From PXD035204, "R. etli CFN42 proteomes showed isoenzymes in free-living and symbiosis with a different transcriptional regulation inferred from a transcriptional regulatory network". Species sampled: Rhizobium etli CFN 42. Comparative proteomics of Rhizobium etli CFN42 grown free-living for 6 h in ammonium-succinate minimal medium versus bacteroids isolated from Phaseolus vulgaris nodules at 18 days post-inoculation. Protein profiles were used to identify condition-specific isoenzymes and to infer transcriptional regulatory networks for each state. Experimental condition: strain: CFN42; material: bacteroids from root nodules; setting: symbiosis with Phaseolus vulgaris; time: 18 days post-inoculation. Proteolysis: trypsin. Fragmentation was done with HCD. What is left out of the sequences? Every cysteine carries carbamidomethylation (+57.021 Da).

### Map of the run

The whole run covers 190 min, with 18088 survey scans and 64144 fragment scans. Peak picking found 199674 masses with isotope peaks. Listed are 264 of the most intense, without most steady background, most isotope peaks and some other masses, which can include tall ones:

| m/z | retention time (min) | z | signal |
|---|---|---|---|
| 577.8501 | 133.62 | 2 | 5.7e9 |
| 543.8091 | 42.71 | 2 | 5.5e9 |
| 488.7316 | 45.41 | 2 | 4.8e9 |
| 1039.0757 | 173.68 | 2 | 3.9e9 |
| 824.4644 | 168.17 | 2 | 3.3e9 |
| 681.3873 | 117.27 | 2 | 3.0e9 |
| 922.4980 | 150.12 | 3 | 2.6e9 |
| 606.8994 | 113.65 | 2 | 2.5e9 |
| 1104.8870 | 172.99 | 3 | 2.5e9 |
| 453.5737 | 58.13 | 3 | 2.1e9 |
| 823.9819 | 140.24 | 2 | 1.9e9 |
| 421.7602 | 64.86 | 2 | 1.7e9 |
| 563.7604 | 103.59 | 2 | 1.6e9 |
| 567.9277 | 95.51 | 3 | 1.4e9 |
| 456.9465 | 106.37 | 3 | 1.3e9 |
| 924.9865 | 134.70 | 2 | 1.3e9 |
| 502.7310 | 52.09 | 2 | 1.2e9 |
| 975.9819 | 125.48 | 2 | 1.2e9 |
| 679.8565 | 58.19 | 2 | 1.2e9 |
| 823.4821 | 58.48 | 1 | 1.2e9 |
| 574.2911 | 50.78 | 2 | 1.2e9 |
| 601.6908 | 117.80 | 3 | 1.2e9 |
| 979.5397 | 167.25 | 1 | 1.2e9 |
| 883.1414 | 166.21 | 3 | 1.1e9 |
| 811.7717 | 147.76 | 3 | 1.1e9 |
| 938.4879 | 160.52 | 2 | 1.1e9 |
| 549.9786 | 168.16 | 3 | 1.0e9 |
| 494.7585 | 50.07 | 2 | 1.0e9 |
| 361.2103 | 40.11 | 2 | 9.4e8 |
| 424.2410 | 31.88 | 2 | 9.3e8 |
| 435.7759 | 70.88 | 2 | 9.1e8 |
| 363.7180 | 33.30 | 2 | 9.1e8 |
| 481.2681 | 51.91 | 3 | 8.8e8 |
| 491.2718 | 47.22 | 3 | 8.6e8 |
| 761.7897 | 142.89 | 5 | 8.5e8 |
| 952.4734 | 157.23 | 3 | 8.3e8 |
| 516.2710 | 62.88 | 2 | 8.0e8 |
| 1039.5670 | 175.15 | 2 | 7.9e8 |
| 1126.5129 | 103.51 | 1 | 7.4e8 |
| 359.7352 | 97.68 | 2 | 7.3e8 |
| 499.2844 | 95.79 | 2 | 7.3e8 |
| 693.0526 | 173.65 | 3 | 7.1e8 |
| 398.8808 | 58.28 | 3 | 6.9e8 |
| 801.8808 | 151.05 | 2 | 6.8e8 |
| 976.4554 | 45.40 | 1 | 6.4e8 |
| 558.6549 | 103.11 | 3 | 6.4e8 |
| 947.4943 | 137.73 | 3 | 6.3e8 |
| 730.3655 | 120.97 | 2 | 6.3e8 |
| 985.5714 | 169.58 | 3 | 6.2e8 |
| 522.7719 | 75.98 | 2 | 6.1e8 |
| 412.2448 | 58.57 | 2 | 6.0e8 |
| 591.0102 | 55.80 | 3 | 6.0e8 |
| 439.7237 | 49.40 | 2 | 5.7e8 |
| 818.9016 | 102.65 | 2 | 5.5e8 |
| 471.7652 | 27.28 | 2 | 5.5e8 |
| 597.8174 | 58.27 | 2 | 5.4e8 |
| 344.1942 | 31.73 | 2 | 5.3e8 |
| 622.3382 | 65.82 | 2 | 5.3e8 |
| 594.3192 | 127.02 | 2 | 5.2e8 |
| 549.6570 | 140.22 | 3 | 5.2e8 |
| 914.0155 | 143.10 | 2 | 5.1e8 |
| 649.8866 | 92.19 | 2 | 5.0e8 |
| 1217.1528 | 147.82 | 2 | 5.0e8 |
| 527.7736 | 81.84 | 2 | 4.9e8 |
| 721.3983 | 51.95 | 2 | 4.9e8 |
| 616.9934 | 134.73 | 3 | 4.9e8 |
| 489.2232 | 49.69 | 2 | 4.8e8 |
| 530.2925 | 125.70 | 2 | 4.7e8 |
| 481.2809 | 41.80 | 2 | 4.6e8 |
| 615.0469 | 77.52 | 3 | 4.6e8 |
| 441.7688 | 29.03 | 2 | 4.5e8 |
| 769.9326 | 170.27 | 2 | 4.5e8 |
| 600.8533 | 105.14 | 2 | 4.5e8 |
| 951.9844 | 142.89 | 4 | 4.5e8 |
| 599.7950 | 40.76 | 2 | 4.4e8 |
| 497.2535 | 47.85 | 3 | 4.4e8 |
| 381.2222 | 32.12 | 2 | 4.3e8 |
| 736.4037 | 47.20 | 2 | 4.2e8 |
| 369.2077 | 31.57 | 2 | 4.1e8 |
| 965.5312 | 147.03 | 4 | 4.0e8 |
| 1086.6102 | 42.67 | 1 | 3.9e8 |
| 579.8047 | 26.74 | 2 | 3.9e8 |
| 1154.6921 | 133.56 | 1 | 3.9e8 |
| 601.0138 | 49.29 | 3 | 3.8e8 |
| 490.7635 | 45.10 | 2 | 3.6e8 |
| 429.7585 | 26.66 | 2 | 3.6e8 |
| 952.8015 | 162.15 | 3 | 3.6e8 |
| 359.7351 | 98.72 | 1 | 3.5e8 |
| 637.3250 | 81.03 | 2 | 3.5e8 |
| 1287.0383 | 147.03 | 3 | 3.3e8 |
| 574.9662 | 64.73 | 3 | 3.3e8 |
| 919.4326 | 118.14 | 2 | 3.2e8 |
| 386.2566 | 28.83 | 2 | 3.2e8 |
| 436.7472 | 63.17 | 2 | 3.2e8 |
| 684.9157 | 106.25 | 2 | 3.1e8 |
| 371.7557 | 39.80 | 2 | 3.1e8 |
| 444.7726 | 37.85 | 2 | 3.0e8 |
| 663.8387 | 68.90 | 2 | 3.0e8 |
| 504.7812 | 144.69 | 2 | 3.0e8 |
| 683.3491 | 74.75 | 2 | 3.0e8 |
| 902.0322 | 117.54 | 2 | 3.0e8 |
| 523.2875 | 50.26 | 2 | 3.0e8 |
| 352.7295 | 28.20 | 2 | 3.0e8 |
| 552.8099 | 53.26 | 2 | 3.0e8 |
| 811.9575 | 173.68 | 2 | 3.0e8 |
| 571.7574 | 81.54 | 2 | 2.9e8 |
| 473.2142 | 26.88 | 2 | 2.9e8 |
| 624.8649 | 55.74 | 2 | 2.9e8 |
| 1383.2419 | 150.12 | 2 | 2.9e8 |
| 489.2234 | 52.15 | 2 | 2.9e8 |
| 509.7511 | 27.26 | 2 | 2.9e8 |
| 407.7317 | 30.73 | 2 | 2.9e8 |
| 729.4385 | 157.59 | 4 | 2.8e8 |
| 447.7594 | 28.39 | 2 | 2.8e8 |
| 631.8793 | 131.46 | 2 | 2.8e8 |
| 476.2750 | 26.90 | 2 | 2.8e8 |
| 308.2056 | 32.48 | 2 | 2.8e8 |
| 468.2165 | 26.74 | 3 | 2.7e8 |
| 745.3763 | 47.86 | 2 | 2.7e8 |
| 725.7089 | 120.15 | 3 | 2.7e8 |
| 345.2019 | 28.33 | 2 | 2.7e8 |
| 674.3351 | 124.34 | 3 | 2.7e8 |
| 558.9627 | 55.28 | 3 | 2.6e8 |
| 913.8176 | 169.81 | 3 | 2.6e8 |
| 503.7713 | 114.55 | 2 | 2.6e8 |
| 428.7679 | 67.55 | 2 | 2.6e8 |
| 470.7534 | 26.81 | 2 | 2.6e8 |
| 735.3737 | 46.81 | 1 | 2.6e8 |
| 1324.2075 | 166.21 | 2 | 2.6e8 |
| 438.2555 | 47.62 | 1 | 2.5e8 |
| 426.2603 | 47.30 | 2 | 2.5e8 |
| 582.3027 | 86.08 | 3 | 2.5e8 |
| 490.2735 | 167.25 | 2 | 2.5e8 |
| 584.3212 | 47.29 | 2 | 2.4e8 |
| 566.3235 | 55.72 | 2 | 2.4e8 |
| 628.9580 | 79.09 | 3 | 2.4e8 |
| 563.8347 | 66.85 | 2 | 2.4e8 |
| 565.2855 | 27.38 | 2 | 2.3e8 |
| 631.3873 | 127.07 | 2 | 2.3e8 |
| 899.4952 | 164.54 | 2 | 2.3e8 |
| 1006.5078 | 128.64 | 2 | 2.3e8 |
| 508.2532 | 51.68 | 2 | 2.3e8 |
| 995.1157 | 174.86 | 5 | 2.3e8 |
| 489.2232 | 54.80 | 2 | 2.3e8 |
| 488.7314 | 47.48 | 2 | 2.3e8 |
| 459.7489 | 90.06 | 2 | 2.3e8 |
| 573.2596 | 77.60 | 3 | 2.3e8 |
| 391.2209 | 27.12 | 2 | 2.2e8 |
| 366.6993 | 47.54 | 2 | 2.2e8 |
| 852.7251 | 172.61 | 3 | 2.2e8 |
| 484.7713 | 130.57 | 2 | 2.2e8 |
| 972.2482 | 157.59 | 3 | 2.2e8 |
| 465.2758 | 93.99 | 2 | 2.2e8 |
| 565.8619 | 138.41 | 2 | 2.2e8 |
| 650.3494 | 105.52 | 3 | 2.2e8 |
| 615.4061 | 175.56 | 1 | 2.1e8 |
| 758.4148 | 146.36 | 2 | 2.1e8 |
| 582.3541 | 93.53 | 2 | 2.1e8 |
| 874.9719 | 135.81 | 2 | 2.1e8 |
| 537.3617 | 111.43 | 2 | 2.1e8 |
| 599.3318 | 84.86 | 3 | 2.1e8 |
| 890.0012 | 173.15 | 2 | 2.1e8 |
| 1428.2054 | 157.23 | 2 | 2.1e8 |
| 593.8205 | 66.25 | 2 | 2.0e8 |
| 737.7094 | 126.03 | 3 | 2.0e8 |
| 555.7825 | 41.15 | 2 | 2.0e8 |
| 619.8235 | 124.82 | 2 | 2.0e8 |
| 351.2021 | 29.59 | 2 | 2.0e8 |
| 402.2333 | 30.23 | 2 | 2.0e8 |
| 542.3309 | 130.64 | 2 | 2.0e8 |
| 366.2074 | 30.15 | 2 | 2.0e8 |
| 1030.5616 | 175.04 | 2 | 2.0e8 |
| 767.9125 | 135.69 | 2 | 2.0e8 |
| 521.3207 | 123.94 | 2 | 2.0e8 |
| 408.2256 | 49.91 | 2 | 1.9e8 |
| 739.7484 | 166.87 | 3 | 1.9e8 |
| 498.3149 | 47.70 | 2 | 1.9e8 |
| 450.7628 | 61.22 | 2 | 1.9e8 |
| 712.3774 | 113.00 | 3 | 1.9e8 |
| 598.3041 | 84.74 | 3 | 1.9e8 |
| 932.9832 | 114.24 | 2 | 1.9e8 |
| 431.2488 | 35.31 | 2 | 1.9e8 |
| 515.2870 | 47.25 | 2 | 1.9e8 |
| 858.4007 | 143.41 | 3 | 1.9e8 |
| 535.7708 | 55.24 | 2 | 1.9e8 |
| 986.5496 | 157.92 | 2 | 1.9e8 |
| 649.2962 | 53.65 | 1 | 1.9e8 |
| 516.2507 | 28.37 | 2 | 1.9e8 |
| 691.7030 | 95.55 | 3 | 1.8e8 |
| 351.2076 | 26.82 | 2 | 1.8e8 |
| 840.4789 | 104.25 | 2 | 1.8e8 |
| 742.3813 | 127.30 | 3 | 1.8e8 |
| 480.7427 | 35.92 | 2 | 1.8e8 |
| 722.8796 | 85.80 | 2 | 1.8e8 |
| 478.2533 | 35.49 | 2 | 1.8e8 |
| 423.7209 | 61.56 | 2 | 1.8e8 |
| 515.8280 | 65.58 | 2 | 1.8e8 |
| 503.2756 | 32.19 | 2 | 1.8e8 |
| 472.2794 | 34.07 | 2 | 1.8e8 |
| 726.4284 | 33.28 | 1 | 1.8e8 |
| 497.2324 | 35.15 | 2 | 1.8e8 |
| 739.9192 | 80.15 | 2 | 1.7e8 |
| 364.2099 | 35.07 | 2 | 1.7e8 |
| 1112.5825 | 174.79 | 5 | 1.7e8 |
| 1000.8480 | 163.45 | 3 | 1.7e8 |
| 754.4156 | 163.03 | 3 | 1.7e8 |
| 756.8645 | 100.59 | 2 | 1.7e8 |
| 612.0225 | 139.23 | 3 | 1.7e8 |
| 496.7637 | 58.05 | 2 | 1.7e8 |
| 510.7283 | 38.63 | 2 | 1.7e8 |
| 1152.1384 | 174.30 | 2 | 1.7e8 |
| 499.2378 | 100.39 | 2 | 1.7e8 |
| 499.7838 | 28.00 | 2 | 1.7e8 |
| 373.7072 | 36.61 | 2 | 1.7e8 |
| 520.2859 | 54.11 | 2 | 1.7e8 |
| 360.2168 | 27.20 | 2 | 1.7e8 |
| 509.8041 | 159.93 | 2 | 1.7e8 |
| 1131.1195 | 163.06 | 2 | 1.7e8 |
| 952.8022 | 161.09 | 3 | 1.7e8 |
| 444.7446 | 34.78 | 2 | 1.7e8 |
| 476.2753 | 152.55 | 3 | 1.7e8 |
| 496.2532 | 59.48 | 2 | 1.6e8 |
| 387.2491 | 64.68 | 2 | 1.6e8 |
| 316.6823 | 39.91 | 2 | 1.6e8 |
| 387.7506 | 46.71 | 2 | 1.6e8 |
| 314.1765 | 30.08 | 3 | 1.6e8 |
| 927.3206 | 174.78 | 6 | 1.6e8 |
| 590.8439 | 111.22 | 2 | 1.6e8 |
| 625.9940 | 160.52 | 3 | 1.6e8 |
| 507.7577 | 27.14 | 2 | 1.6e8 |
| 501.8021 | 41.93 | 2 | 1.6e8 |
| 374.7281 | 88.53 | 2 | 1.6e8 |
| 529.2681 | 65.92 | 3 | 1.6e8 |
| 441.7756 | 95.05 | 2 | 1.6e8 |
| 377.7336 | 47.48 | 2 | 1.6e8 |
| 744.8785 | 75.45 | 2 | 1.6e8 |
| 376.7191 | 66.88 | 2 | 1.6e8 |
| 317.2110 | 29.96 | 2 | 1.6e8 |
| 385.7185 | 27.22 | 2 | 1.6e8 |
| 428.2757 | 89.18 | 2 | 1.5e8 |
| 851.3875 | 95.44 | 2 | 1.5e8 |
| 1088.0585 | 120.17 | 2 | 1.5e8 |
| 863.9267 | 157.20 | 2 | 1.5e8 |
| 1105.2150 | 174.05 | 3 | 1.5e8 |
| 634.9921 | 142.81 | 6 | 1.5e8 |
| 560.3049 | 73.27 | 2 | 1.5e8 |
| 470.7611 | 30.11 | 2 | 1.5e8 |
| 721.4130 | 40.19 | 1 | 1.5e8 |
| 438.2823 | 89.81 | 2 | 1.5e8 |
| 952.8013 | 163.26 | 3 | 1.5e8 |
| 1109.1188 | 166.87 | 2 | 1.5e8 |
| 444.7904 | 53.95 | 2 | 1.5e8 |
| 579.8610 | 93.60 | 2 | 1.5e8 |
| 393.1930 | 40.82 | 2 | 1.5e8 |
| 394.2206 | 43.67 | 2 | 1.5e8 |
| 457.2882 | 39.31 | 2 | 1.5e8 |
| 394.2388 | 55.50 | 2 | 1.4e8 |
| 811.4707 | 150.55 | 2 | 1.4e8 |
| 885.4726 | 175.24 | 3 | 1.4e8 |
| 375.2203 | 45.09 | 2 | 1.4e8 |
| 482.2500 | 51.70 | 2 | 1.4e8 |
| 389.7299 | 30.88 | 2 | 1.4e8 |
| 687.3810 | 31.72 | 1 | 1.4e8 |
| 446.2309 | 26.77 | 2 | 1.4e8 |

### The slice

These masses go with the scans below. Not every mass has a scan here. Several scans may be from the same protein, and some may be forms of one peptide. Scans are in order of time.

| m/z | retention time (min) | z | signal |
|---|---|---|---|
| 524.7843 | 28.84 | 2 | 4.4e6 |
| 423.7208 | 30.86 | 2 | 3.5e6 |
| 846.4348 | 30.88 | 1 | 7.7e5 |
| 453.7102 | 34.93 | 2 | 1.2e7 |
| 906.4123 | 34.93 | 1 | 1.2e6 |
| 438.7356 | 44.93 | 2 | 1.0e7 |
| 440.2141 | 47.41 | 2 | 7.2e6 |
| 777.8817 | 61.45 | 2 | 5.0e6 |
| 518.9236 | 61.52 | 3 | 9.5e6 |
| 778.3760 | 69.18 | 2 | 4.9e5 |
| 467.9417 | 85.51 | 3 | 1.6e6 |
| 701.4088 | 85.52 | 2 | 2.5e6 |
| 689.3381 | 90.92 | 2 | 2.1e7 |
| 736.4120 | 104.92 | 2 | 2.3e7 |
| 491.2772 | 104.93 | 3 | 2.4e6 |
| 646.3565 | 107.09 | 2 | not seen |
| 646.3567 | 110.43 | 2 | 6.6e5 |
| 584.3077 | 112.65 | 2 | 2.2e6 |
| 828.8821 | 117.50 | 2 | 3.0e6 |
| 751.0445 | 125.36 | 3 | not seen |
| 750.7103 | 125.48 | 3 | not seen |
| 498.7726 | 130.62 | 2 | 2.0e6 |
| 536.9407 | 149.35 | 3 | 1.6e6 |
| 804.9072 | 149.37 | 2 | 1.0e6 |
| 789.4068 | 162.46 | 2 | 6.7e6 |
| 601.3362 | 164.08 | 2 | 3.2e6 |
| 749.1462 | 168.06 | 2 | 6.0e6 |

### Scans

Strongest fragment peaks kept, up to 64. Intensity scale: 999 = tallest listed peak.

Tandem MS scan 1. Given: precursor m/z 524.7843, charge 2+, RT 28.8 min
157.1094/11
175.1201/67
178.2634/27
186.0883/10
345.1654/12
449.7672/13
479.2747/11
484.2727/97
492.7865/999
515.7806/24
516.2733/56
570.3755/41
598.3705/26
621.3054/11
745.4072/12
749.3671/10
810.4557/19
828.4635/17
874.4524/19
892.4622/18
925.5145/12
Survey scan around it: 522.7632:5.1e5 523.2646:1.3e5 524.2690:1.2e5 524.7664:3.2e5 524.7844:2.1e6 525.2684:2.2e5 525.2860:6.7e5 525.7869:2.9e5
Peak labels: 157.11: y1-H2O; 175.12: y1; 492.79: precursor-CH4SO++; 515.78: precursor-H2O++; 516.27: precursor-NH3++; 570.38: a5; 598.37: b5; 745.41: b6; 810.46: b7-CH4SO; 828.46: y7-CH4SO; 874.45: b7; 892.46: y7
Possible peptides:
  RLQTVM[+15.9949]ER, 90%
Protein: ATP-dependent protease ATPase subunit HslU (hslU, Q2KE54)

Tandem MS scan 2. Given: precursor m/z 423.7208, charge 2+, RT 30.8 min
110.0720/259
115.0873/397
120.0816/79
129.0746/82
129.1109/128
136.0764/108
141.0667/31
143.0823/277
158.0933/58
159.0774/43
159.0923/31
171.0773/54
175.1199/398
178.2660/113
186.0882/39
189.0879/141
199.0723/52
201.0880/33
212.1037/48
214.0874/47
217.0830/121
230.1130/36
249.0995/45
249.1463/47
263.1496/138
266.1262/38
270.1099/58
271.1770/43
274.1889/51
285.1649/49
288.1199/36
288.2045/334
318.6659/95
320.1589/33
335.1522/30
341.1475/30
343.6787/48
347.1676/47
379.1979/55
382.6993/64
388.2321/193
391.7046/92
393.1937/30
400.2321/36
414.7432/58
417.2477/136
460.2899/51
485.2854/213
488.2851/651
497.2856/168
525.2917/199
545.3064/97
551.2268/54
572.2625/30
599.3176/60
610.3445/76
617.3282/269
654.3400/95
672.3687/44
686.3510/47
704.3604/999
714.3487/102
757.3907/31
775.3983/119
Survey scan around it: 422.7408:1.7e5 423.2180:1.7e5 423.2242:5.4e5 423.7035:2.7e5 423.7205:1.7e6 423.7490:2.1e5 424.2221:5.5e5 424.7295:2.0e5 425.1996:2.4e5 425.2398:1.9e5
Peak labels: 115.09: a2; 141.07: internal-AS-H2O; 143.08: b2; 158.09: y1-NH3; 159.08: internal-AS; 175.12: y1; 189.09: internal-SE-CO; 199.07: internal-SE-H2O; 201.09: internal-EA; 212.10: b3-H2O; 217.08: internal-SE; 230.11: b3; 270.11: internal-ASE-H2O; 271.18: y2-NH3; 288.12: internal-ASE; 288.20: y2; 341.15: b4-H2O; 343.68: y6-H2O++; 379.20: y7-H2O++; 417.25: y3; 488.29: y4; 599.32: y5-H2O; 617.33: y5; 686.35: y6-H2O; 704.36: y6; 757.39: y7-H2O; 775.40: y7
Possible peptides:
  AASEAEIR, 99%
Protein: Uncharacterized protein (RHE_CH03245, Q2K577)

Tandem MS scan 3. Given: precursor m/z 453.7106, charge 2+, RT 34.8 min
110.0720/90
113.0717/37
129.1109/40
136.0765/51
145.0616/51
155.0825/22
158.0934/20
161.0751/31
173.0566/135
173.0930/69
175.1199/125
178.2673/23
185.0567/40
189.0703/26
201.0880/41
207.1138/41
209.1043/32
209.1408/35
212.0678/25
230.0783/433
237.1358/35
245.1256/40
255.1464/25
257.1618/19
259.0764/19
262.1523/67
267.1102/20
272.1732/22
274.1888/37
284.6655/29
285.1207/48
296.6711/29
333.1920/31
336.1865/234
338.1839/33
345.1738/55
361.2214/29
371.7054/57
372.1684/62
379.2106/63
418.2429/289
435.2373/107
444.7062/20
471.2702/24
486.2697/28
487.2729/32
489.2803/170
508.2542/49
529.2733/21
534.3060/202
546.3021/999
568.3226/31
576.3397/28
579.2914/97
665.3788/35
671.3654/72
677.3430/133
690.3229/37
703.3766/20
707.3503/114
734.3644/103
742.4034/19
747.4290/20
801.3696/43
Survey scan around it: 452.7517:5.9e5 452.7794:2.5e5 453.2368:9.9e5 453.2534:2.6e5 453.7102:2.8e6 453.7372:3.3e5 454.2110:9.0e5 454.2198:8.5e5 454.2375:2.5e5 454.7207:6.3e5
Peak labels: 145.06: a2; 158.09: y1-NH3; 161.08: internal-GM-CO; 173.06: b2; 175.12: y1; 189.07: internal-GM; 212.07: b3-H2O; 230.08: b3; 245.13: y2-NH3; 262.15: y2; 361.22: y3; 418.24: y4; 444.71: precursor-H2O++; 471.27: y5-H2O; 489.28: y5; 529.27: y6-NH3; 546.30: y6; 677.34: y7; 734.36: y8
Possible peptides:
  DGGMGAGVSR, 99%
Protein: ATP-dependent protease ATPase subunit HslU (hslU, Q2KE54)
Probable second peptide in the scan: AEQAEGFR (2+), giving 201.09: b2; 379.21: y3; 508.25: y4; 579.29: y5; 707.35: y6

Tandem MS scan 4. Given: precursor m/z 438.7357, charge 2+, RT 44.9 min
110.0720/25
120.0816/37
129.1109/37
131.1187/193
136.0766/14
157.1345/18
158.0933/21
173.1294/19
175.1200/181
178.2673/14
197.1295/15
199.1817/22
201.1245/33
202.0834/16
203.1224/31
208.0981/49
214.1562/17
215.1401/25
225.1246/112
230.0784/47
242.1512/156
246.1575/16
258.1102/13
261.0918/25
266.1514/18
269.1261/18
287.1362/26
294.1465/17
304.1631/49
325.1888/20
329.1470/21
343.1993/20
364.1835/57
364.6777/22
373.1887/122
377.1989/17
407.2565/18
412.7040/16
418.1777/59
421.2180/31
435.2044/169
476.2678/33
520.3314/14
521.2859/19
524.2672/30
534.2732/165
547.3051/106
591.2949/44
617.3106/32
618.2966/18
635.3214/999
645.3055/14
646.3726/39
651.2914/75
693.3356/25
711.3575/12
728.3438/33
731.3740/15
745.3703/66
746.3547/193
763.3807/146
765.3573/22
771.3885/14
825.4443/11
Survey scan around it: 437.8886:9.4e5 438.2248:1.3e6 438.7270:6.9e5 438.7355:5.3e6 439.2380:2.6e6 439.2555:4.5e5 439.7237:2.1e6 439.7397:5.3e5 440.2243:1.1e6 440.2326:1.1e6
Peak labels: 158.09: y1-NH3; 173.13: internal-TV-CO; 175.12: y1; 201.12: internal-TV; 214.16: a2; 225.12: b2-NH3; 242.15: b2; 261.09: internal-ME; 287.14: y2-NH3; 304.16: y2; 325.19: b3-H2O; 343.20: b3; 373.19: y6-H2O++; 418.18: y3-NH3; 435.20: y3; 534.27: y4; 617.31: y5-H2O; 618.30: y5-NH3; 635.32: y5; 745.37: y6-H2O; 746.35: y6-NH3; 763.38: y6
Possible peptides:
  LQTVMER, 99%
Protein: ATP-dependent protease ATPase subunit HslU (hslU, Q2KE54)
Probable second peptide in the scan: NDVAVMAR (2+), giving 230.08: b2; 246.16: y2; 329.15: b3; 377.20: y3; 476.27: y4; 547.31: y5; 646.37: y6

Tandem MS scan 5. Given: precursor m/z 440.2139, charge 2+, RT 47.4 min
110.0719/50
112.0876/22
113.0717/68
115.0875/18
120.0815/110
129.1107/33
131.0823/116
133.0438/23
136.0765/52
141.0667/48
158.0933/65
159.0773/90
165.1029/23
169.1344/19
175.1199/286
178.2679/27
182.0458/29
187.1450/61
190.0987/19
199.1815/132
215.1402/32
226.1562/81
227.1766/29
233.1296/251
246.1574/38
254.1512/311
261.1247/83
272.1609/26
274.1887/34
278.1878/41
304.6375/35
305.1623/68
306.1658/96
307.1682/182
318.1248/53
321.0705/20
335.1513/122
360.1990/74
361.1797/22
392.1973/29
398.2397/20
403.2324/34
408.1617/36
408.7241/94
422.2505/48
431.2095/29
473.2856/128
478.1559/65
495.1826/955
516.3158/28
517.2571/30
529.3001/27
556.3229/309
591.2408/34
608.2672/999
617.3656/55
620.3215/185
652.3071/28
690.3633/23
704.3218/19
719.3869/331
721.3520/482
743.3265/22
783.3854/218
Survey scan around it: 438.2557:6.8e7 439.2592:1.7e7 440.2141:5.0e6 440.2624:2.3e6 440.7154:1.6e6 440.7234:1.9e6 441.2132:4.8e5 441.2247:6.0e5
Peak labels: 112.09: immonium R-NH3; 131.08: a2; 133.04: immonium C(cam); 141.07: b2-H2O; 158.09: y1-NH3; 159.08: b2; 175.12: y1; 187.15: internal-TL-CO; 199.18: internal-LL-CO; 215.14: internal-TL; 227.18: internal-LL; 254.15: b3-H2O; 272.16: b3; 304.64: y4++; 318.12: y2-NH3; 321.07: internal-CC; 335.15: y2; 361.18: y5++; 431.21: precursor-H2O++; 478.16: y3-NH3; 495.18: y3; 591.24: y4-NH3; 608.27: y4; 704.32: y5-NH3; 721.35: y5
Possible peptides:
  GTLLCCR, 98%
Protein: Probable oxidoreductase protein (RHE_PD00250, Q8KLD7)

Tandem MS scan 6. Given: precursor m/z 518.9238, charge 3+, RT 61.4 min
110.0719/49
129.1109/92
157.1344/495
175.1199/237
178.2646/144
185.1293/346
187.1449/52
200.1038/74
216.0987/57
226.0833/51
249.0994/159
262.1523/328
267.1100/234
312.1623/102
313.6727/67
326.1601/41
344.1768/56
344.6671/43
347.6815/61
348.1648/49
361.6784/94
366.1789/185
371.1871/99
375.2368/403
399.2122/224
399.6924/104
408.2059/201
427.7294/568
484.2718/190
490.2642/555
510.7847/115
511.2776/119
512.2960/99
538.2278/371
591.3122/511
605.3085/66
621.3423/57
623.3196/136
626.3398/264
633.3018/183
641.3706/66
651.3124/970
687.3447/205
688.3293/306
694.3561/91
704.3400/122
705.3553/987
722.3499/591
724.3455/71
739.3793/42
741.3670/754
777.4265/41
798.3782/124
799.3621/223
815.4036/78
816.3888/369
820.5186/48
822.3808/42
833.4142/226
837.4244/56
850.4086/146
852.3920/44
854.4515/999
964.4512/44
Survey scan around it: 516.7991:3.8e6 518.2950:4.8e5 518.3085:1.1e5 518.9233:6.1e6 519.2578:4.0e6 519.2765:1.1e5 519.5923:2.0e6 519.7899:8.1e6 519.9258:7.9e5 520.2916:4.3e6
Peak labels: 110.07: immonium H; 175.12: y1; 200.10: internal-AQ; 216.10: internal-NT; 249.10: b2-H2O; 262.15: y2; 267.11: b2; 326.16: b6++; 344.18: y6-H2O++; 344.67: y6-NH3++; 348.16: b3-H2O; 361.68: b7++; 366.18: b3; 375.24: y3; 408.21: y7-H2O++; 490.26: y4; 538.23: b5; 591.31: y5; 623.32: a6; 633.30: b6-H2O; 651.31: b6; 687.34: y6-H2O; 688.33: y6-NH3; 694.36: a7; 704.34: b7-H2O; 705.36: y6; 722.35: b7; 815.40: y7-H2O; 816.39: y7-NH3; 833.41: y7; 850.41: b8; 964.45: b9
Possible peptides:
  EHVGDLAQNTDLSR, 99%
Protein: ATP-dependent protease ATPase subunit HslU (hslU, Q2KE54)
Probable second peptide in the scan: ALLDNLHSR (2+), giving 185.13: b2; 399.21: y3; 512.30: y4; 626.34: y5; 741.37: y6; 777.43: b7; 854.45: y7

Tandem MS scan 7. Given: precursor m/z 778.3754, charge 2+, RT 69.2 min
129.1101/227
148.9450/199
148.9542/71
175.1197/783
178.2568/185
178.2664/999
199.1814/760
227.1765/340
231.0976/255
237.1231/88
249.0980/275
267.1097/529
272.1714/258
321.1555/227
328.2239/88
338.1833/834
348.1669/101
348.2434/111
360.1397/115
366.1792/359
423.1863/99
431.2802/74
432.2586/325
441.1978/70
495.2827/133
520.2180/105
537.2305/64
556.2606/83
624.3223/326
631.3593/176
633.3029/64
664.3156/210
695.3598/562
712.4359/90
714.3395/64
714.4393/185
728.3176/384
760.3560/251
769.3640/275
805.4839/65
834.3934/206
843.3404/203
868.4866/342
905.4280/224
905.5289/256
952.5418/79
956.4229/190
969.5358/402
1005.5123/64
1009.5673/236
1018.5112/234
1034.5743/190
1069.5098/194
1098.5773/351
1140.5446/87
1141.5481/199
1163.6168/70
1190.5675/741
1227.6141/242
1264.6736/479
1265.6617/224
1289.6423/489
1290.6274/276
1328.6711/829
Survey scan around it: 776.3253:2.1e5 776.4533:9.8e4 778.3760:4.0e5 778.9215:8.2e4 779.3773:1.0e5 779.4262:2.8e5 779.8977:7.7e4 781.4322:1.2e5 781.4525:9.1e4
Against scan 6, this peptide measures about 0.99 Da heavier. Recurring here: that scan's b2, b3 and y1. Moved by the same mass: that scan's y7 to 834.39.
Peak labels: 175.12: y1; 249.10: b2-H2O; 267.11: b2; 338.18: a3; 348.17: b3-H2O; 366.18: b3; 520.22: b5-H2O; 633.30: b6-H2O; 769.36: precursor-H2O++; 834.39: y7; 905.43: y8; 1018.51: y9; 1190.57: y11; 1289.64: y12
Possible peptides:
  EHVGDLAQ[+0.9840]NTDLSR, 50%
  EHVGDLAQN[+0.9840]TDLSR, 30%
  other, 20%
These differ only in where the modification sits.
Protein: ATP-dependent protease ATPase subunit HslU (hslU, Q2KE54)

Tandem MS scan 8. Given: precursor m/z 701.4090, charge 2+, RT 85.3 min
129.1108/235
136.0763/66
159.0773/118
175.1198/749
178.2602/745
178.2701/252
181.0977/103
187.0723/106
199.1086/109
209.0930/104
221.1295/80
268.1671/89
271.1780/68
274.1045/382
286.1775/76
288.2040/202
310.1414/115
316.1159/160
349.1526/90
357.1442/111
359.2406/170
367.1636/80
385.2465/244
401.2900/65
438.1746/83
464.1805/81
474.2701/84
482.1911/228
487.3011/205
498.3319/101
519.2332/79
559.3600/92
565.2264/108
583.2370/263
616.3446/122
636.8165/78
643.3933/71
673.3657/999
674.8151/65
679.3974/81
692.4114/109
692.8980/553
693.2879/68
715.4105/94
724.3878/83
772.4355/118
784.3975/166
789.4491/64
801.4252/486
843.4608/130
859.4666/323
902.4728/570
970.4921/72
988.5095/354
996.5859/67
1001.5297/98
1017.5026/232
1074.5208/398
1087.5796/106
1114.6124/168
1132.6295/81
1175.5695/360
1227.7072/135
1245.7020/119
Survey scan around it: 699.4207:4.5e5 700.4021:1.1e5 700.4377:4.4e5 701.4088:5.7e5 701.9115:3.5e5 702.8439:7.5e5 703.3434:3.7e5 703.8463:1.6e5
Peak labels: 175.12: y1; 271.18: y2-NH3; 288.20: y2; 385.25: internal-ASLI; 401.29: y3; 559.36: y5; 692.41: precursor-H2O++; 692.90: precursor-NH3++; 789.45: y7; 843.46: b7; 1001.53: b9; 1114.61: b10; 1132.63: y10; 1227.71: b11; 1245.70: y11
Possible peptides:
  RILTETEASLIR, 99%
Protein: ATP-dependent protease ATPase subunit HslU (hslU, Q2KE54)

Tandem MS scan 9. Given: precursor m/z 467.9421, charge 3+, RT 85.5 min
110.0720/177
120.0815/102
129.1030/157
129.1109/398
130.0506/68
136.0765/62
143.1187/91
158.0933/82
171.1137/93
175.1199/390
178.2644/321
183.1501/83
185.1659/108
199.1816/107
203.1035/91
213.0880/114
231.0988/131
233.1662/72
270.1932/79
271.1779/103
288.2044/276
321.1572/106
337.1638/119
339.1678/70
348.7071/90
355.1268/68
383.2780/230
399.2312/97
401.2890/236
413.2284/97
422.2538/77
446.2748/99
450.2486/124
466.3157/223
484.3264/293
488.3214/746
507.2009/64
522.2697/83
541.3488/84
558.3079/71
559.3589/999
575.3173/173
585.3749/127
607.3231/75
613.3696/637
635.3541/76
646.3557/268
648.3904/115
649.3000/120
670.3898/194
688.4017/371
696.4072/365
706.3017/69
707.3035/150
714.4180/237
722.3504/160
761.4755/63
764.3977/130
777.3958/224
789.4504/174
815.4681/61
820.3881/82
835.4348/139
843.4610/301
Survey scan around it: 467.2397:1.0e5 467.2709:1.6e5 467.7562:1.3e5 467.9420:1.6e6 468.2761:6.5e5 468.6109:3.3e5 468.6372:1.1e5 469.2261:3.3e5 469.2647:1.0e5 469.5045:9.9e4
Same neutral mass as scan 8, in a different charge state and at about the same time. Recurring here: that scan's b7, y1, y2, y3, y5 and y7.
Peak labels: 158.09: y1-NH3; 175.12: y1; 203.10: internal-TE-CO; 213.09: internal-TE-H2O; 231.10: internal-TE; 270.19: b2; 271.18: y2-NH3; 288.20: y2; 348.71: b6-H2O++; 383.28: b3; 401.29: y3; 413.23: b7-H2O++; 466.32: b4-H2O; 484.33: b4; 488.32: y4; 541.35: y5-H2O; 558.31: y10-NH3++; 559.36: y5; 585.37: a5; 613.37: b5; 670.39: y6-H2O; 688.40: y6; 696.41: b6-H2O; 714.42: b6; 789.45: y7; 815.47: a7; 843.46: b7
Possible peptides:
  RILTETEASLIR, 99%
Protein: ATP-dependent protease ATPase subunit HslU (hslU, Q2KE54)

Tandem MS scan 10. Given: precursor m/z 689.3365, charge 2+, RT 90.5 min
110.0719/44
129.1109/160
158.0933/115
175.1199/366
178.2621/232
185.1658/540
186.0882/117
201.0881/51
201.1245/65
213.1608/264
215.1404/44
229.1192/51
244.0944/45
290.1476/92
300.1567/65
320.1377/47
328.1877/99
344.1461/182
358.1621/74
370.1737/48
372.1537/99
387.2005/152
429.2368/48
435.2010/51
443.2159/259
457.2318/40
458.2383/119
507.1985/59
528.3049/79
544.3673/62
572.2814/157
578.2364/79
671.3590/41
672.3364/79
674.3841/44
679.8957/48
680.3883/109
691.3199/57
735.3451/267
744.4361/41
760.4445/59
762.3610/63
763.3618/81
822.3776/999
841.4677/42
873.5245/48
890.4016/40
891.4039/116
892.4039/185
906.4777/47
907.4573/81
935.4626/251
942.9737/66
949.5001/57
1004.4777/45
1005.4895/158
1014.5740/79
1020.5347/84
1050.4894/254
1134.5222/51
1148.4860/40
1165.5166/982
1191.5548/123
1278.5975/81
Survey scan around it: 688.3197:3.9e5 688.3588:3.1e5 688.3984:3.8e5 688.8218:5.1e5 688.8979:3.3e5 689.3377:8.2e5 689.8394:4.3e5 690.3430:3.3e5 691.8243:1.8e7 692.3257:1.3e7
Peak labels: 158.09: y1-NH3; 175.12: y1; 185.17: a2; 201.12: internal-IS; 213.16: b2; 229.12: internal-LD; 290.15: y2; 328.19: b3; 344.15: internal-LDD; 370.17: y3-NH3; 387.20: y3; 443.22: b4; 457.23: internal-LDDI; 458.24: y4; 572.28: y5; 735.35: y6; 822.38: y7; 935.46: y8; 1050.49: y9; 1148.49: y10-NH3; 1165.52: y10; 1278.60: y11
Possible peptides:
  VLDDISYNAPDR, 99%
Protein: ATP-dependent protease ATPase subunit HslU (hslU, Q2KE54)
Probable second peptide in the scan: NAGEIEALAGCDR (2+), giving 186.09: b2; 372.15: b4; 507.20: y4; 578.24: y5; 691.32: y6; 762.36: y7; 891.40: y8

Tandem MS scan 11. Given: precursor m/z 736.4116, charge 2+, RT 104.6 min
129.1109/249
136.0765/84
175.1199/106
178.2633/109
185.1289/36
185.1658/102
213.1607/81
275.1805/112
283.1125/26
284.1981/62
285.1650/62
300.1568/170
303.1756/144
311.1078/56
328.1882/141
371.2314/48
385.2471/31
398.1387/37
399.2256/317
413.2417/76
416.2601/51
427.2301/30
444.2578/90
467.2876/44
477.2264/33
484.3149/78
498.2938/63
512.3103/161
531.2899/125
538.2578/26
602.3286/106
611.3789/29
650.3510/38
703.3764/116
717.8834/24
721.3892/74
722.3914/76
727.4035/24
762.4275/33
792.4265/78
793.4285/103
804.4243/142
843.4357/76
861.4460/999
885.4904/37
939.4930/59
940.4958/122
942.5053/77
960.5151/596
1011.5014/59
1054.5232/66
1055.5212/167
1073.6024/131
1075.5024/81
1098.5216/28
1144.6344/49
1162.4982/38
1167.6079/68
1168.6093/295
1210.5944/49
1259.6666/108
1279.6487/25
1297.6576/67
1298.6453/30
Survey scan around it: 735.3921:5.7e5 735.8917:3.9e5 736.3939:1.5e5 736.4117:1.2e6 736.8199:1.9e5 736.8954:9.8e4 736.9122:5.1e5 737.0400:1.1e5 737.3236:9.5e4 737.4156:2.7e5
Peak labels: 175.12: y1; 185.13: internal-AL; 185.17: a2; 213.16: b2; 284.20: internal-ALV; 300.16: internal-LDA; 328.19: b3; 371.23: a4; 399.23: b4; 413.24: internal-LDAL; 427.23: y4-NH3; 444.26: y4; 484.31: a5; 512.31: b5; 531.29: y5; 602.33: y6; 611.38: b6; 703.38: y7; 727.40: precursor-H2O++; 804.42: y8; 843.44: y9-H2O; 861.45: y9; 942.51: y10-H2O; 960.52: y10; 1073.60: y11; 1144.63: y12; 1259.67: y13
Possible peptides:
  VLDALVGTTASPATR, 99%
Protein: ATP-dependent protease ATPase subunit HslU (hslU, Q2KE54)

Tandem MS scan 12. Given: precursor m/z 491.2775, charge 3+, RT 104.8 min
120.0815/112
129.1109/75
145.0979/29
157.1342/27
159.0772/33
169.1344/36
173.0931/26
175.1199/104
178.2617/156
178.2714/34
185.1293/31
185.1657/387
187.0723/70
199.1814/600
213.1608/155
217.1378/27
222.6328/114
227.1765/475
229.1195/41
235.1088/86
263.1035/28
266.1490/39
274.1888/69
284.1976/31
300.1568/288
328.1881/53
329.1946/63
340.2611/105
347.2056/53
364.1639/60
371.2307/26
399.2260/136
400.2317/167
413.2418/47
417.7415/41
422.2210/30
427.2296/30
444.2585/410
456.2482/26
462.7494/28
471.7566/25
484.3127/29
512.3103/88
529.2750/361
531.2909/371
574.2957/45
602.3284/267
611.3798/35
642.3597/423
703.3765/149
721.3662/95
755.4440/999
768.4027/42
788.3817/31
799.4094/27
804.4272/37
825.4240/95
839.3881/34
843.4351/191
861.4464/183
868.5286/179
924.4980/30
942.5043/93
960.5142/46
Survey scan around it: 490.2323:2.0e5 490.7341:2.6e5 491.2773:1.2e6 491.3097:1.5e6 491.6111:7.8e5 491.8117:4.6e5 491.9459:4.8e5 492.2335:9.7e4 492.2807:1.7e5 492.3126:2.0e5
Same neutral mass as scan 11, at another charge and at about the same time. Recurring here: scan 11's y1, y4, y5, y6, y7, y8, y9 and y10.
Peak labels: 175.12: y1; 185.17: a2; 213.16: b2; 222.63: y4++; 266.15: y5++; 284.20: internal-ALV; 300.16: internal-LDA; 328.19: b3; 329.19: y3-H2O; 347.21: y3; 371.23: a4; 399.23: b4; 413.24: internal-LDAL; 422.22: y9-H2O++; 427.23: y4-NH3; 444.26: y4; 471.76: y10-H2O++; 484.31: a5; 512.31: b5; 531.29: y5; 602.33: y6; 611.38: b6; 703.38: y7; 804.43: y8; 843.44: y9-H2O; 861.45: y9; 942.50: y10-H2O; 960.51: y10
Possible peptides:
  VLDALVGTTASPATR, 99%
Protein: ATP-dependent protease ATPase subunit HslU (hslU, Q2KE54)
Probable second peptide in the scan: ILLIEAGPR (2+), giving 227.18: b2; 340.26: b3; 400.23: y4; 529.28: y5; 642.36: y6; 755.44: y7; 868.53: y8

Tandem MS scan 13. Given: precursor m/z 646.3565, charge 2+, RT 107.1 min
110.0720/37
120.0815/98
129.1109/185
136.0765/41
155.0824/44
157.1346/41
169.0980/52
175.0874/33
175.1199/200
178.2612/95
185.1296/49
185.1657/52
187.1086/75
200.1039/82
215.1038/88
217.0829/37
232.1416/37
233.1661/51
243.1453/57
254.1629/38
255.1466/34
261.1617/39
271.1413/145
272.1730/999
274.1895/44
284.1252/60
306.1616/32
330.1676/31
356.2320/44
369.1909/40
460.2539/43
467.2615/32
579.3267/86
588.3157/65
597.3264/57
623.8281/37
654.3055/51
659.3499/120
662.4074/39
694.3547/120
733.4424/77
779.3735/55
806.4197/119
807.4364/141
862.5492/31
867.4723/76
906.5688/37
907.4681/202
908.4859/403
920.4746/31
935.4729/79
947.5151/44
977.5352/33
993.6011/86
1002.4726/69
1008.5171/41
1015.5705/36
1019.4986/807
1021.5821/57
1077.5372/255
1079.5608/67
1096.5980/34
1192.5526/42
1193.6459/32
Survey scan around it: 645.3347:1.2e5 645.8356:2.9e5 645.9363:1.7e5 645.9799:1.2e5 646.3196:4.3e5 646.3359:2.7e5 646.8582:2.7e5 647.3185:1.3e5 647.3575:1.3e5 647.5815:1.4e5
Peak labels: 136.08: immonium Y; 175.12: y1; 200.10: b3; 243.15: a4; 271.14: b4; 274.19: y2; 330.17: internal-TID; 467.26: b6-H2O; 579.33: y5; 694.35: y6; 807.44: y7; 908.49: y8; 1021.58: y9
Possible peptides:
  AGAAITIDAAYVR, 99%
Protein: ATP-dependent protease ATPase subunit HslU (hslU, Q2KE54)

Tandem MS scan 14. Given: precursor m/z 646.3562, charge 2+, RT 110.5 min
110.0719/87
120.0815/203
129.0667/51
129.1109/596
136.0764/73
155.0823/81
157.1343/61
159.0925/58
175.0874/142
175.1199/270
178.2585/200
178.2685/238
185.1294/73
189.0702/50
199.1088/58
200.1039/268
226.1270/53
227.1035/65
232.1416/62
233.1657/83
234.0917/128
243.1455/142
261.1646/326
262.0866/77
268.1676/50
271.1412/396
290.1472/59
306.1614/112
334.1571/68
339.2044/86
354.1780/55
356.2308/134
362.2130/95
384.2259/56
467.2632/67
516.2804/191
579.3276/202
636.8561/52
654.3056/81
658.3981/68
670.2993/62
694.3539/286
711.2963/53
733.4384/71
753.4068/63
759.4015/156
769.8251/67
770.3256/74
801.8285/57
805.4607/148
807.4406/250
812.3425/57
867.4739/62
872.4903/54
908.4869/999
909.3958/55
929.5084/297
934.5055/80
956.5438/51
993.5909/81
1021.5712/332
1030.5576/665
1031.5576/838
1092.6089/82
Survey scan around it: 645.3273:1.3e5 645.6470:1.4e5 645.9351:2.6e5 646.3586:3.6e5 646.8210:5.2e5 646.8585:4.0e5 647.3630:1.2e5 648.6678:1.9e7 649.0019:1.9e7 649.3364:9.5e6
Same precursor as scan 13, but 3 min later. The peaks in common include scan 13's b3, b4, y1, y5, y6, y7, y8 and y9.
Peak labels: 129.07: b2; 136.08: immonium Y; 175.12: y1; 200.10: b3; 243.15: a4; 271.14: b4; 356.23: a5; 384.23: b5; 467.26: b6-H2O; 579.33: y5; 694.35: y6; 807.44: y7; 908.49: y8; 1021.57: y9; 1092.61: y10
Possible peptides:
  AGAAITIDAAYVR, 99%
Protein: ATP-dependent protease ATPase subunit HslU (hslU, Q2KE54)

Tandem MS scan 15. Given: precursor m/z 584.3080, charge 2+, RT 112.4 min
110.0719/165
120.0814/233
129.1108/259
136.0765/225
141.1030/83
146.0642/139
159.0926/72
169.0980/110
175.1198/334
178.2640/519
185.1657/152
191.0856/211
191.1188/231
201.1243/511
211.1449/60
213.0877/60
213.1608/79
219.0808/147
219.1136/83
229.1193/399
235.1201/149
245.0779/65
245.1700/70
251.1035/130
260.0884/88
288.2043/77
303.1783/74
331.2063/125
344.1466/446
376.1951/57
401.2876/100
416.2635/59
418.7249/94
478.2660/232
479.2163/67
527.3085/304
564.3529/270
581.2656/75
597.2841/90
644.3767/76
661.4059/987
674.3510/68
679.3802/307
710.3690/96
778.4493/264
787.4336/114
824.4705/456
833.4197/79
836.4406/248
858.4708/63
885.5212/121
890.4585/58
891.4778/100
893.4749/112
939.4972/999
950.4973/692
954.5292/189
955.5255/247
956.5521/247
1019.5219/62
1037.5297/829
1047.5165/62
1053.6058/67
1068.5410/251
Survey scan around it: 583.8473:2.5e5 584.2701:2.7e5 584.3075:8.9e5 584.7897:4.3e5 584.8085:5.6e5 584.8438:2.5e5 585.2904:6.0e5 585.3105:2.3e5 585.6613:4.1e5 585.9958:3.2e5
Peak labels: 136.08: immonium Y; 175.12: y1; 201.12: a2; 229.12: b2; 288.20: y2; 331.21: y5++; 344.15: b3; 401.29: y3; 564.35: y4; 644.38: y5-NH3; 661.41: y5; 824.47: y6; 939.50: y7; 1068.54: y8
Possible peptides:
  VEDYPYLLR, 99%
Protein: Hypothetical conserved protein (RHE_CH03156, Q2K5G4)

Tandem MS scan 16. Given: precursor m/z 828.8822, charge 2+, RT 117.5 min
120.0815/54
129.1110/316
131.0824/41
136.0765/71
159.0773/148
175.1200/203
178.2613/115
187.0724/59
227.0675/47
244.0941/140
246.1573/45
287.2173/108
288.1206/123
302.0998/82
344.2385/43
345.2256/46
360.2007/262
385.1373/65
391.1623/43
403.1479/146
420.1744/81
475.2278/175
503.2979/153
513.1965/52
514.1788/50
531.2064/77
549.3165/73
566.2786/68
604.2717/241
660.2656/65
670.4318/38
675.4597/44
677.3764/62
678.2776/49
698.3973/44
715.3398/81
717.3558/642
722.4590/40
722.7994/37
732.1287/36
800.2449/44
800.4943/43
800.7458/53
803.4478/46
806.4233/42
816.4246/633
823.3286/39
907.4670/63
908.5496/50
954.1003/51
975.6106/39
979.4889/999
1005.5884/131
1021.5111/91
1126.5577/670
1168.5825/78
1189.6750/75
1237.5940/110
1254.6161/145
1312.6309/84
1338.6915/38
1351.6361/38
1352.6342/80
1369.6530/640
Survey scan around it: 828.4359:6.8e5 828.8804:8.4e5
Peak labels: 120.08: immonium F; 131.08: a2; 136.08: immonium Y; 159.08: b2; 175.12: y1; 187.07: internal-GE; 244.09: internal-DQ; 246.16: y2; 288.12: b3; 302.10: internal-GED; 360.20: y3; 385.14: b4-H2O; 391.16: internal-DQF; 403.15: b4; 475.23: y4; 513.20: b5-H2O; 514.18: b5-NH3; 531.21: b5; 604.27: y5; 660.27: b6-H2O; 678.28: b6; 717.36: y6; 816.42: y7; 823.33: b7-H2O; 979.49: y8; 1126.56: y9; 1237.59: y10-NH3; 1254.62: y10; 1351.64: y11-H2O; 1369.65: y11
Possible peptides:
  TGEDQFYVLEDNAR, 99%
Protein: Hypothetical conserved protein (RHE_CH03156, Q2K5G4)

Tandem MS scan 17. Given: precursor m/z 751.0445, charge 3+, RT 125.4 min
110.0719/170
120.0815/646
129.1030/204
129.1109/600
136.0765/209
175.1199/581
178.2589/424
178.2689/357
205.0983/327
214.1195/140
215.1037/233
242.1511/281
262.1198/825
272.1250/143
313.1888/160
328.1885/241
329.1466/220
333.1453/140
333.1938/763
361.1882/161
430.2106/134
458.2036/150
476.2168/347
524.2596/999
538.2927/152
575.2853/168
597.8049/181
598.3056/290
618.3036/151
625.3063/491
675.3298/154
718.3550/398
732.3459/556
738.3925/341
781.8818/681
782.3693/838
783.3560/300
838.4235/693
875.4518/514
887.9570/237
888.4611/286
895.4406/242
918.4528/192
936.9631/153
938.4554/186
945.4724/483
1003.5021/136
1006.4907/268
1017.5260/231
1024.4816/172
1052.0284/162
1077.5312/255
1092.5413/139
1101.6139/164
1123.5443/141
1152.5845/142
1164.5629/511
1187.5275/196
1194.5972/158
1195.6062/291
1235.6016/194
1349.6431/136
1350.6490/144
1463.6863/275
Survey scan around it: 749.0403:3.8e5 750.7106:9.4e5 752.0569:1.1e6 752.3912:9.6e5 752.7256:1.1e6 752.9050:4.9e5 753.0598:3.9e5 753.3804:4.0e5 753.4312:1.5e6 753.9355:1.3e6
Peak labels: 110.07: immonium H; 120.08: immonium F; 175.12: y1; 205.10: b2; 214.12: internal-VN; 215.10: internal-VD; 262.12: b3; 272.13: internal-GVD; 328.19: internal-DVL; 329.15: internal-GGVD; 333.19: a4; 361.19: b4; 458.20: b5-H2O; 476.22: b5; 524.26: y4; 575.29: b6; 618.30: y11++; 625.31: y5; 675.33: y12++; 732.35: y13++; 738.39: y6; 781.88: y14++; 838.42: y15++; 875.45: y7; 887.96: y16++; 888.46: y16++ 13C; 936.96: y17-NH3++; 945.47: y17++; 1006.49: y8; 1052.03: y20++; 1077.53: y9; 1164.56: y10; 1235.60: y11; 1349.64: y12; 1350.65: y12 13C; 1463.69: y13
Possible peptides:
  FGGVDVLVNNASAMHLTPHDR picked at isotope +1, 99%
Protein: Probable oxidoreductase protein (RHE_PD00250, Q8KLD7)

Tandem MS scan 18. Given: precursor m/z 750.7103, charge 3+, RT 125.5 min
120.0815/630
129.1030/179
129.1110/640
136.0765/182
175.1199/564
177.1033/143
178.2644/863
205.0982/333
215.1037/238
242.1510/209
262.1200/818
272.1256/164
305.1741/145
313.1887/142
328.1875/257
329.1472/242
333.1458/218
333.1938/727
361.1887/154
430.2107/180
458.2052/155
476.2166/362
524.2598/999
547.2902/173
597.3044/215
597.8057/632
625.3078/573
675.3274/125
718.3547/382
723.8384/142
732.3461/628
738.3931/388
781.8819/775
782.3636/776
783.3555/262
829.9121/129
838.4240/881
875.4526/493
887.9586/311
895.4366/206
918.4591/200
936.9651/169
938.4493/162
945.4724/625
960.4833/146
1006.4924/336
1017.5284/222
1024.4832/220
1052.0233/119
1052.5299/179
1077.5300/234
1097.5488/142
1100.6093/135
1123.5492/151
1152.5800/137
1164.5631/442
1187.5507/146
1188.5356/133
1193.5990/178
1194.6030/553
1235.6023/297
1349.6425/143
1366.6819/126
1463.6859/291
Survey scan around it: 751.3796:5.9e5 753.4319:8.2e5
Peak labels: 120.08: immonium F; 175.12: y1; 177.10: a2; 205.10: b2; 215.10: internal-VD; 262.12: b3; 272.13: internal-GVD; 328.19: internal-DVL; 329.15: internal-GGVD; 333.19: a4; 361.19: b4; 458.21: b5-H2O; 476.22: b5; 524.26: y4; 625.31: y5; 675.33: y12++; 723.84: y13-NH3++; 732.35: y13++; 738.39: y6; 781.88: y14++; 829.91: y15-NH3++; 838.42: y15++; 875.45: y7; 887.96: y16++; 936.97: y17-NH3++; 945.47: y17++; 1006.49: y8; 1052.02: y20++; 1052.53: y20++ 13C; 1077.53: y9; 1164.56: y10; 1235.60: y11; 1349.64: y12; 1463.69: y13
Possible peptides:
  FGGVDVLVNNASAMHLTPHDR, 99%
Protein: Probable oxidoreductase protein (RHE_PD00250, Q8KLD7)

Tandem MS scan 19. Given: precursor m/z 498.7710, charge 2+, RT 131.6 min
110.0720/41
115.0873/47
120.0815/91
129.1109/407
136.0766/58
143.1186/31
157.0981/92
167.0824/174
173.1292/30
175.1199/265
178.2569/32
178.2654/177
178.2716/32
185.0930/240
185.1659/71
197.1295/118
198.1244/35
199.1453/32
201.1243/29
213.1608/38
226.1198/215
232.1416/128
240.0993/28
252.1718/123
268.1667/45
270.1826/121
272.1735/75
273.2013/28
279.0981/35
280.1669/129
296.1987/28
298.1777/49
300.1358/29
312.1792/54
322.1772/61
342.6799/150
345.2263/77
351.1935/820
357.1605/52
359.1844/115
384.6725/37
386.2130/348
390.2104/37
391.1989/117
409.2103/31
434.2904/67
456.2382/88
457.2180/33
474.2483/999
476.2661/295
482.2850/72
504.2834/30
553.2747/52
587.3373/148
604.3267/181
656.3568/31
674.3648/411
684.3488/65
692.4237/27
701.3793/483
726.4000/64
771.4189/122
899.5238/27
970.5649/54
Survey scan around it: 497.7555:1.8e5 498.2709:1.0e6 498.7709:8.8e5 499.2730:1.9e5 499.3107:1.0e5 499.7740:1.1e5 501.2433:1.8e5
Peak labels: 175.12: y1; 232.14: y2; 268.17: a3; 342.68: y6-NH3++; 345.23: y3; 351.19: y6++; 357.16: internal-PQM; 476.27: y4; 604.33: y5; 684.35: y6-NH3; 701.38: y6
Possible peptides:
  [-17.0265]-QAIPQMIGR, 99%
Protein: Probable oxidoreductase protein (RHE_PD00250, Q8KLD7)

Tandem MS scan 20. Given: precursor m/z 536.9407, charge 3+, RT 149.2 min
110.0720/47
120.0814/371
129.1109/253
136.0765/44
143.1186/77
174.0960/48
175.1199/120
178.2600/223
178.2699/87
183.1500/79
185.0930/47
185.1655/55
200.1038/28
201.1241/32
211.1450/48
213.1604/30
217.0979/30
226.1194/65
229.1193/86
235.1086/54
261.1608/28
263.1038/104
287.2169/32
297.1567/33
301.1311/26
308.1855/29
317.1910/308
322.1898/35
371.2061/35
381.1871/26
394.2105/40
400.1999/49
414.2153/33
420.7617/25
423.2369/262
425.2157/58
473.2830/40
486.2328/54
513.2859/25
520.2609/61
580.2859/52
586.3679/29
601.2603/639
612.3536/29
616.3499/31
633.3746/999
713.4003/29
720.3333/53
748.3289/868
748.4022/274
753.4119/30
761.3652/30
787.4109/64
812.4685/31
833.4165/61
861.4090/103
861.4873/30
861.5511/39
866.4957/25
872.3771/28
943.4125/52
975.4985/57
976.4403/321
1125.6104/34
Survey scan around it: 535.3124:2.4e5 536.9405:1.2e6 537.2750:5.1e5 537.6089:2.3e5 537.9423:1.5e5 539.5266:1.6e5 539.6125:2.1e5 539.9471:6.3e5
Peak labels: 120.08: immonium F; 175.12: y1; 183.15: internal-PL-CO; 201.12: internal-LD-CO; 211.15: internal-PL; 229.12: internal-LD; 235.11: b4-NH3++; 261.16: internal-FL; 263.10: internal-DF; 301.13: b5++; 308.19: y5-H2O++; 317.19: y5++; 322.19: y2; 371.21: b3; 423.24: y3; 486.23: b4; 601.26: b5; 616.35: y5-NH3; 633.37: y5; 720.33: a6; 748.33: b6; 748.40: y6; 833.42: a7; 861.41: b7; 861.49: y7; 976.44: b8
Possible peptides:
  RVDDDFLDPLTFR, 99%
Protein: Hypothetical conserved protein (RHE_CH03156, Q2K5G4)

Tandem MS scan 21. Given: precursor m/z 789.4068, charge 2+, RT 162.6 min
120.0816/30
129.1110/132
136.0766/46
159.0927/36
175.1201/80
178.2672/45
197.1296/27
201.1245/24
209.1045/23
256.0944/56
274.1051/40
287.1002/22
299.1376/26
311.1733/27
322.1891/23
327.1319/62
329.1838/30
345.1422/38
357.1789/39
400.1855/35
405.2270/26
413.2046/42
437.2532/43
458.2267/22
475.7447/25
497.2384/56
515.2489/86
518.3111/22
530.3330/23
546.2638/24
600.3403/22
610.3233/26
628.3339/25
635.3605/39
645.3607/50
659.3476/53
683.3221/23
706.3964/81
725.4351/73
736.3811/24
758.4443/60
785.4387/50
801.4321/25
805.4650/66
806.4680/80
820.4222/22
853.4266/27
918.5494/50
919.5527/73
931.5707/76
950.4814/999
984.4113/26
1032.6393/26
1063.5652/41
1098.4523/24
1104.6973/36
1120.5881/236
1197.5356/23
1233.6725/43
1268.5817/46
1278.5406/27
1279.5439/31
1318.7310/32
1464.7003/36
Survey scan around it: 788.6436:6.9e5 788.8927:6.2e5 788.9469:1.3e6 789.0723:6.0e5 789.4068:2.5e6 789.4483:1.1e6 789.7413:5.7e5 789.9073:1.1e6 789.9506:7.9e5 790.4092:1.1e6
Peak labels: 136.08: immonium Y; 175.12: y1; 256.09: b3-H2O; 274.11: b3; 327.13: b4-H2O; 329.18: internal-SALG; 345.14: b4; 437.25: y3; 458.23: b5; 475.74: y8++; 497.24: b6-H2O; 515.25: b6; 600.34: a7; 610.32: b7-H2O; 628.33: b7; 683.32: y5; 853.43: y7; 950.48: y8; 1063.57: y9; 1120.59: y10; 1233.67: y11
Possible peptides:
  ADSALGIPGIMDVYR, 99%
Protein: Hypothetical conserved protein (RHE_CH03156, Q2K5G4)

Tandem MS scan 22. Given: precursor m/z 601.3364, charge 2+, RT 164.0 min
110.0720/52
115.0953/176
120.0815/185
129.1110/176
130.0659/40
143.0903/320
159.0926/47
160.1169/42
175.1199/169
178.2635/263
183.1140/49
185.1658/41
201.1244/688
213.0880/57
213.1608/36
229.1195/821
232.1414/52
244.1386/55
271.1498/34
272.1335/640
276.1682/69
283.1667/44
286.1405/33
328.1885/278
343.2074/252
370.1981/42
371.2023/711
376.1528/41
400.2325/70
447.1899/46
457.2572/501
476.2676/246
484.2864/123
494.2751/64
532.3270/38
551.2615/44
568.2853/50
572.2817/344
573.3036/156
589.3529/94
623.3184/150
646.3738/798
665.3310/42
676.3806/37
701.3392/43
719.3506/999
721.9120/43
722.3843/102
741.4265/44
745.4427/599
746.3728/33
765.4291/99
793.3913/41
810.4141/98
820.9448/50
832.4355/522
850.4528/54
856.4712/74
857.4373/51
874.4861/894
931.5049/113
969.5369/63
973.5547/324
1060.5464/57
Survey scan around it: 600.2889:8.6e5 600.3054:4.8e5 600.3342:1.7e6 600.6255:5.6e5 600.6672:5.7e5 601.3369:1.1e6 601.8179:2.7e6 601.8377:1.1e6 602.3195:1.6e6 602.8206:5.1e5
Peak labels: 175.12: y1; 185.17: internal-LV-CO; 201.12: a2; 213.16: internal-LV; 229.12: b2; 286.14: internal-EVG; 328.19: b3; 476.27: y4; 589.35: y5; 646.37: y6; 745.44: y7; 856.47: y8-H2O; 874.49: y8; 973.55: y9
Possible peptides:
  DLVEVGIGLMR, 99%
Protein: ATP-dependent protease ATPase subunit HslU (hslU, Q2KE54)

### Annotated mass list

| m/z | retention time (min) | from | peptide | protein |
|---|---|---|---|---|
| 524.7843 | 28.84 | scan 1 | RLQTVM[+15.9949]ER | hslU |
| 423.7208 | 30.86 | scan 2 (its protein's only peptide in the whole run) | AASEAEIR | Uncharacterized protein (Q2K577) (rests on one peptide) |
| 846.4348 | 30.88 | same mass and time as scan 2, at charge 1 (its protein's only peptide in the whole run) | AASEAEIR | Uncharacterized protein (Q2K577) (rests on one peptide) |
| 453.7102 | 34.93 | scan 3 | DGGMGAGVSR | hslU |
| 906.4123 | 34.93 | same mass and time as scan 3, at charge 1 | DGGMGAGVSR | hslU |
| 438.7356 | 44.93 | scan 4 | LQTVMER | hslU |
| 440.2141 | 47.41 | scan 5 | GTLLCCR | Probable oxidoreductase protein (Q8KLD7) |
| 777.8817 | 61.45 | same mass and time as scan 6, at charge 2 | EHVGDLAQNTDLSR | hslU |
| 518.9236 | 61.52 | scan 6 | EHVGDLAQNTDLSR | hslU |
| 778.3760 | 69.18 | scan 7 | EHVGDLAQ[+0.9840]NTDLSR (site uncertain) | hslU |
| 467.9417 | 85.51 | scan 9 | RILTETEASLIR | hslU |
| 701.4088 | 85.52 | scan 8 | RILTETEASLIR | hslU |
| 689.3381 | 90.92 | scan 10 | VLDDISYNAPDR | hslU |
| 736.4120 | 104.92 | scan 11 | VLDALVGTTASPATR | hslU |
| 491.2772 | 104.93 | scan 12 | VLDALVGTTASPATR | hslU |
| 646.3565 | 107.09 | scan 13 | AGAAITIDAAYVR | hslU |
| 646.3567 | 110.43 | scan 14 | AGAAITIDAAYVR | hslU |
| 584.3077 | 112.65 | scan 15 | VEDYPYLLR | Hypothetical conserved protein (Q2K5G4) |
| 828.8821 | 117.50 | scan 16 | TGEDQFYVLEDNAR | Hypothetical conserved protein (Q2K5G4) |
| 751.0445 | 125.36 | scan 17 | FGGVDVLVNNASAMHLTPHDR picked at isotope +1 | Probable oxidoreductase protein (Q8KLD7) |
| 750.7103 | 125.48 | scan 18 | FGGVDVLVNNASAMHLTPHDR | Probable oxidoreductase protein (Q8KLD7) |
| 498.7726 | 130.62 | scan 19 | [-17.0265]-QAIPQMIGR | Probable oxidoreductase protein (Q8KLD7) |
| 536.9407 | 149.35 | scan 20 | RVDDDFLDPLTFR | Hypothetical conserved protein (Q2K5G4) |
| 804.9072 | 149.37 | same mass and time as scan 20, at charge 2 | RVDDDFLDPLTFR | Hypothetical conserved protein (Q2K5G4) |
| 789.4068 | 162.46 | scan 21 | ADSALGIPGIMDVYR | Hypothetical conserved protein (Q2K5G4) |
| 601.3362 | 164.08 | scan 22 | DLVEVGIGLMR | hslU |
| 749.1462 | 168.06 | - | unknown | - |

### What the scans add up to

- Scans 1, 3, 4, 6, 7, 8, 9, 10, 11, 12, 13, 14 and 22: 9 peptides of ATP-dependent protease ATPase subunit HslU (hslU, Q2KE54). These scans cover residues 102-112, 131-145, 257-266, 334-345 and 386-432 of its 435 residues.
- Scans 5, 17, 18 and 19: 3 peptides of Probable oxidoreductase protein (RHE_PD00250, Q8KLD7). These scans cover residues 81-101 and 121-136 of its 280 residues.
- Scans 15, 16, 20 and 21: 4 peptides of Hypothetical conserved protein (RHE_CH03156, Q2K5G4). These scans cover residues 141-154, 185-193 and 266-293 of its 464 residues.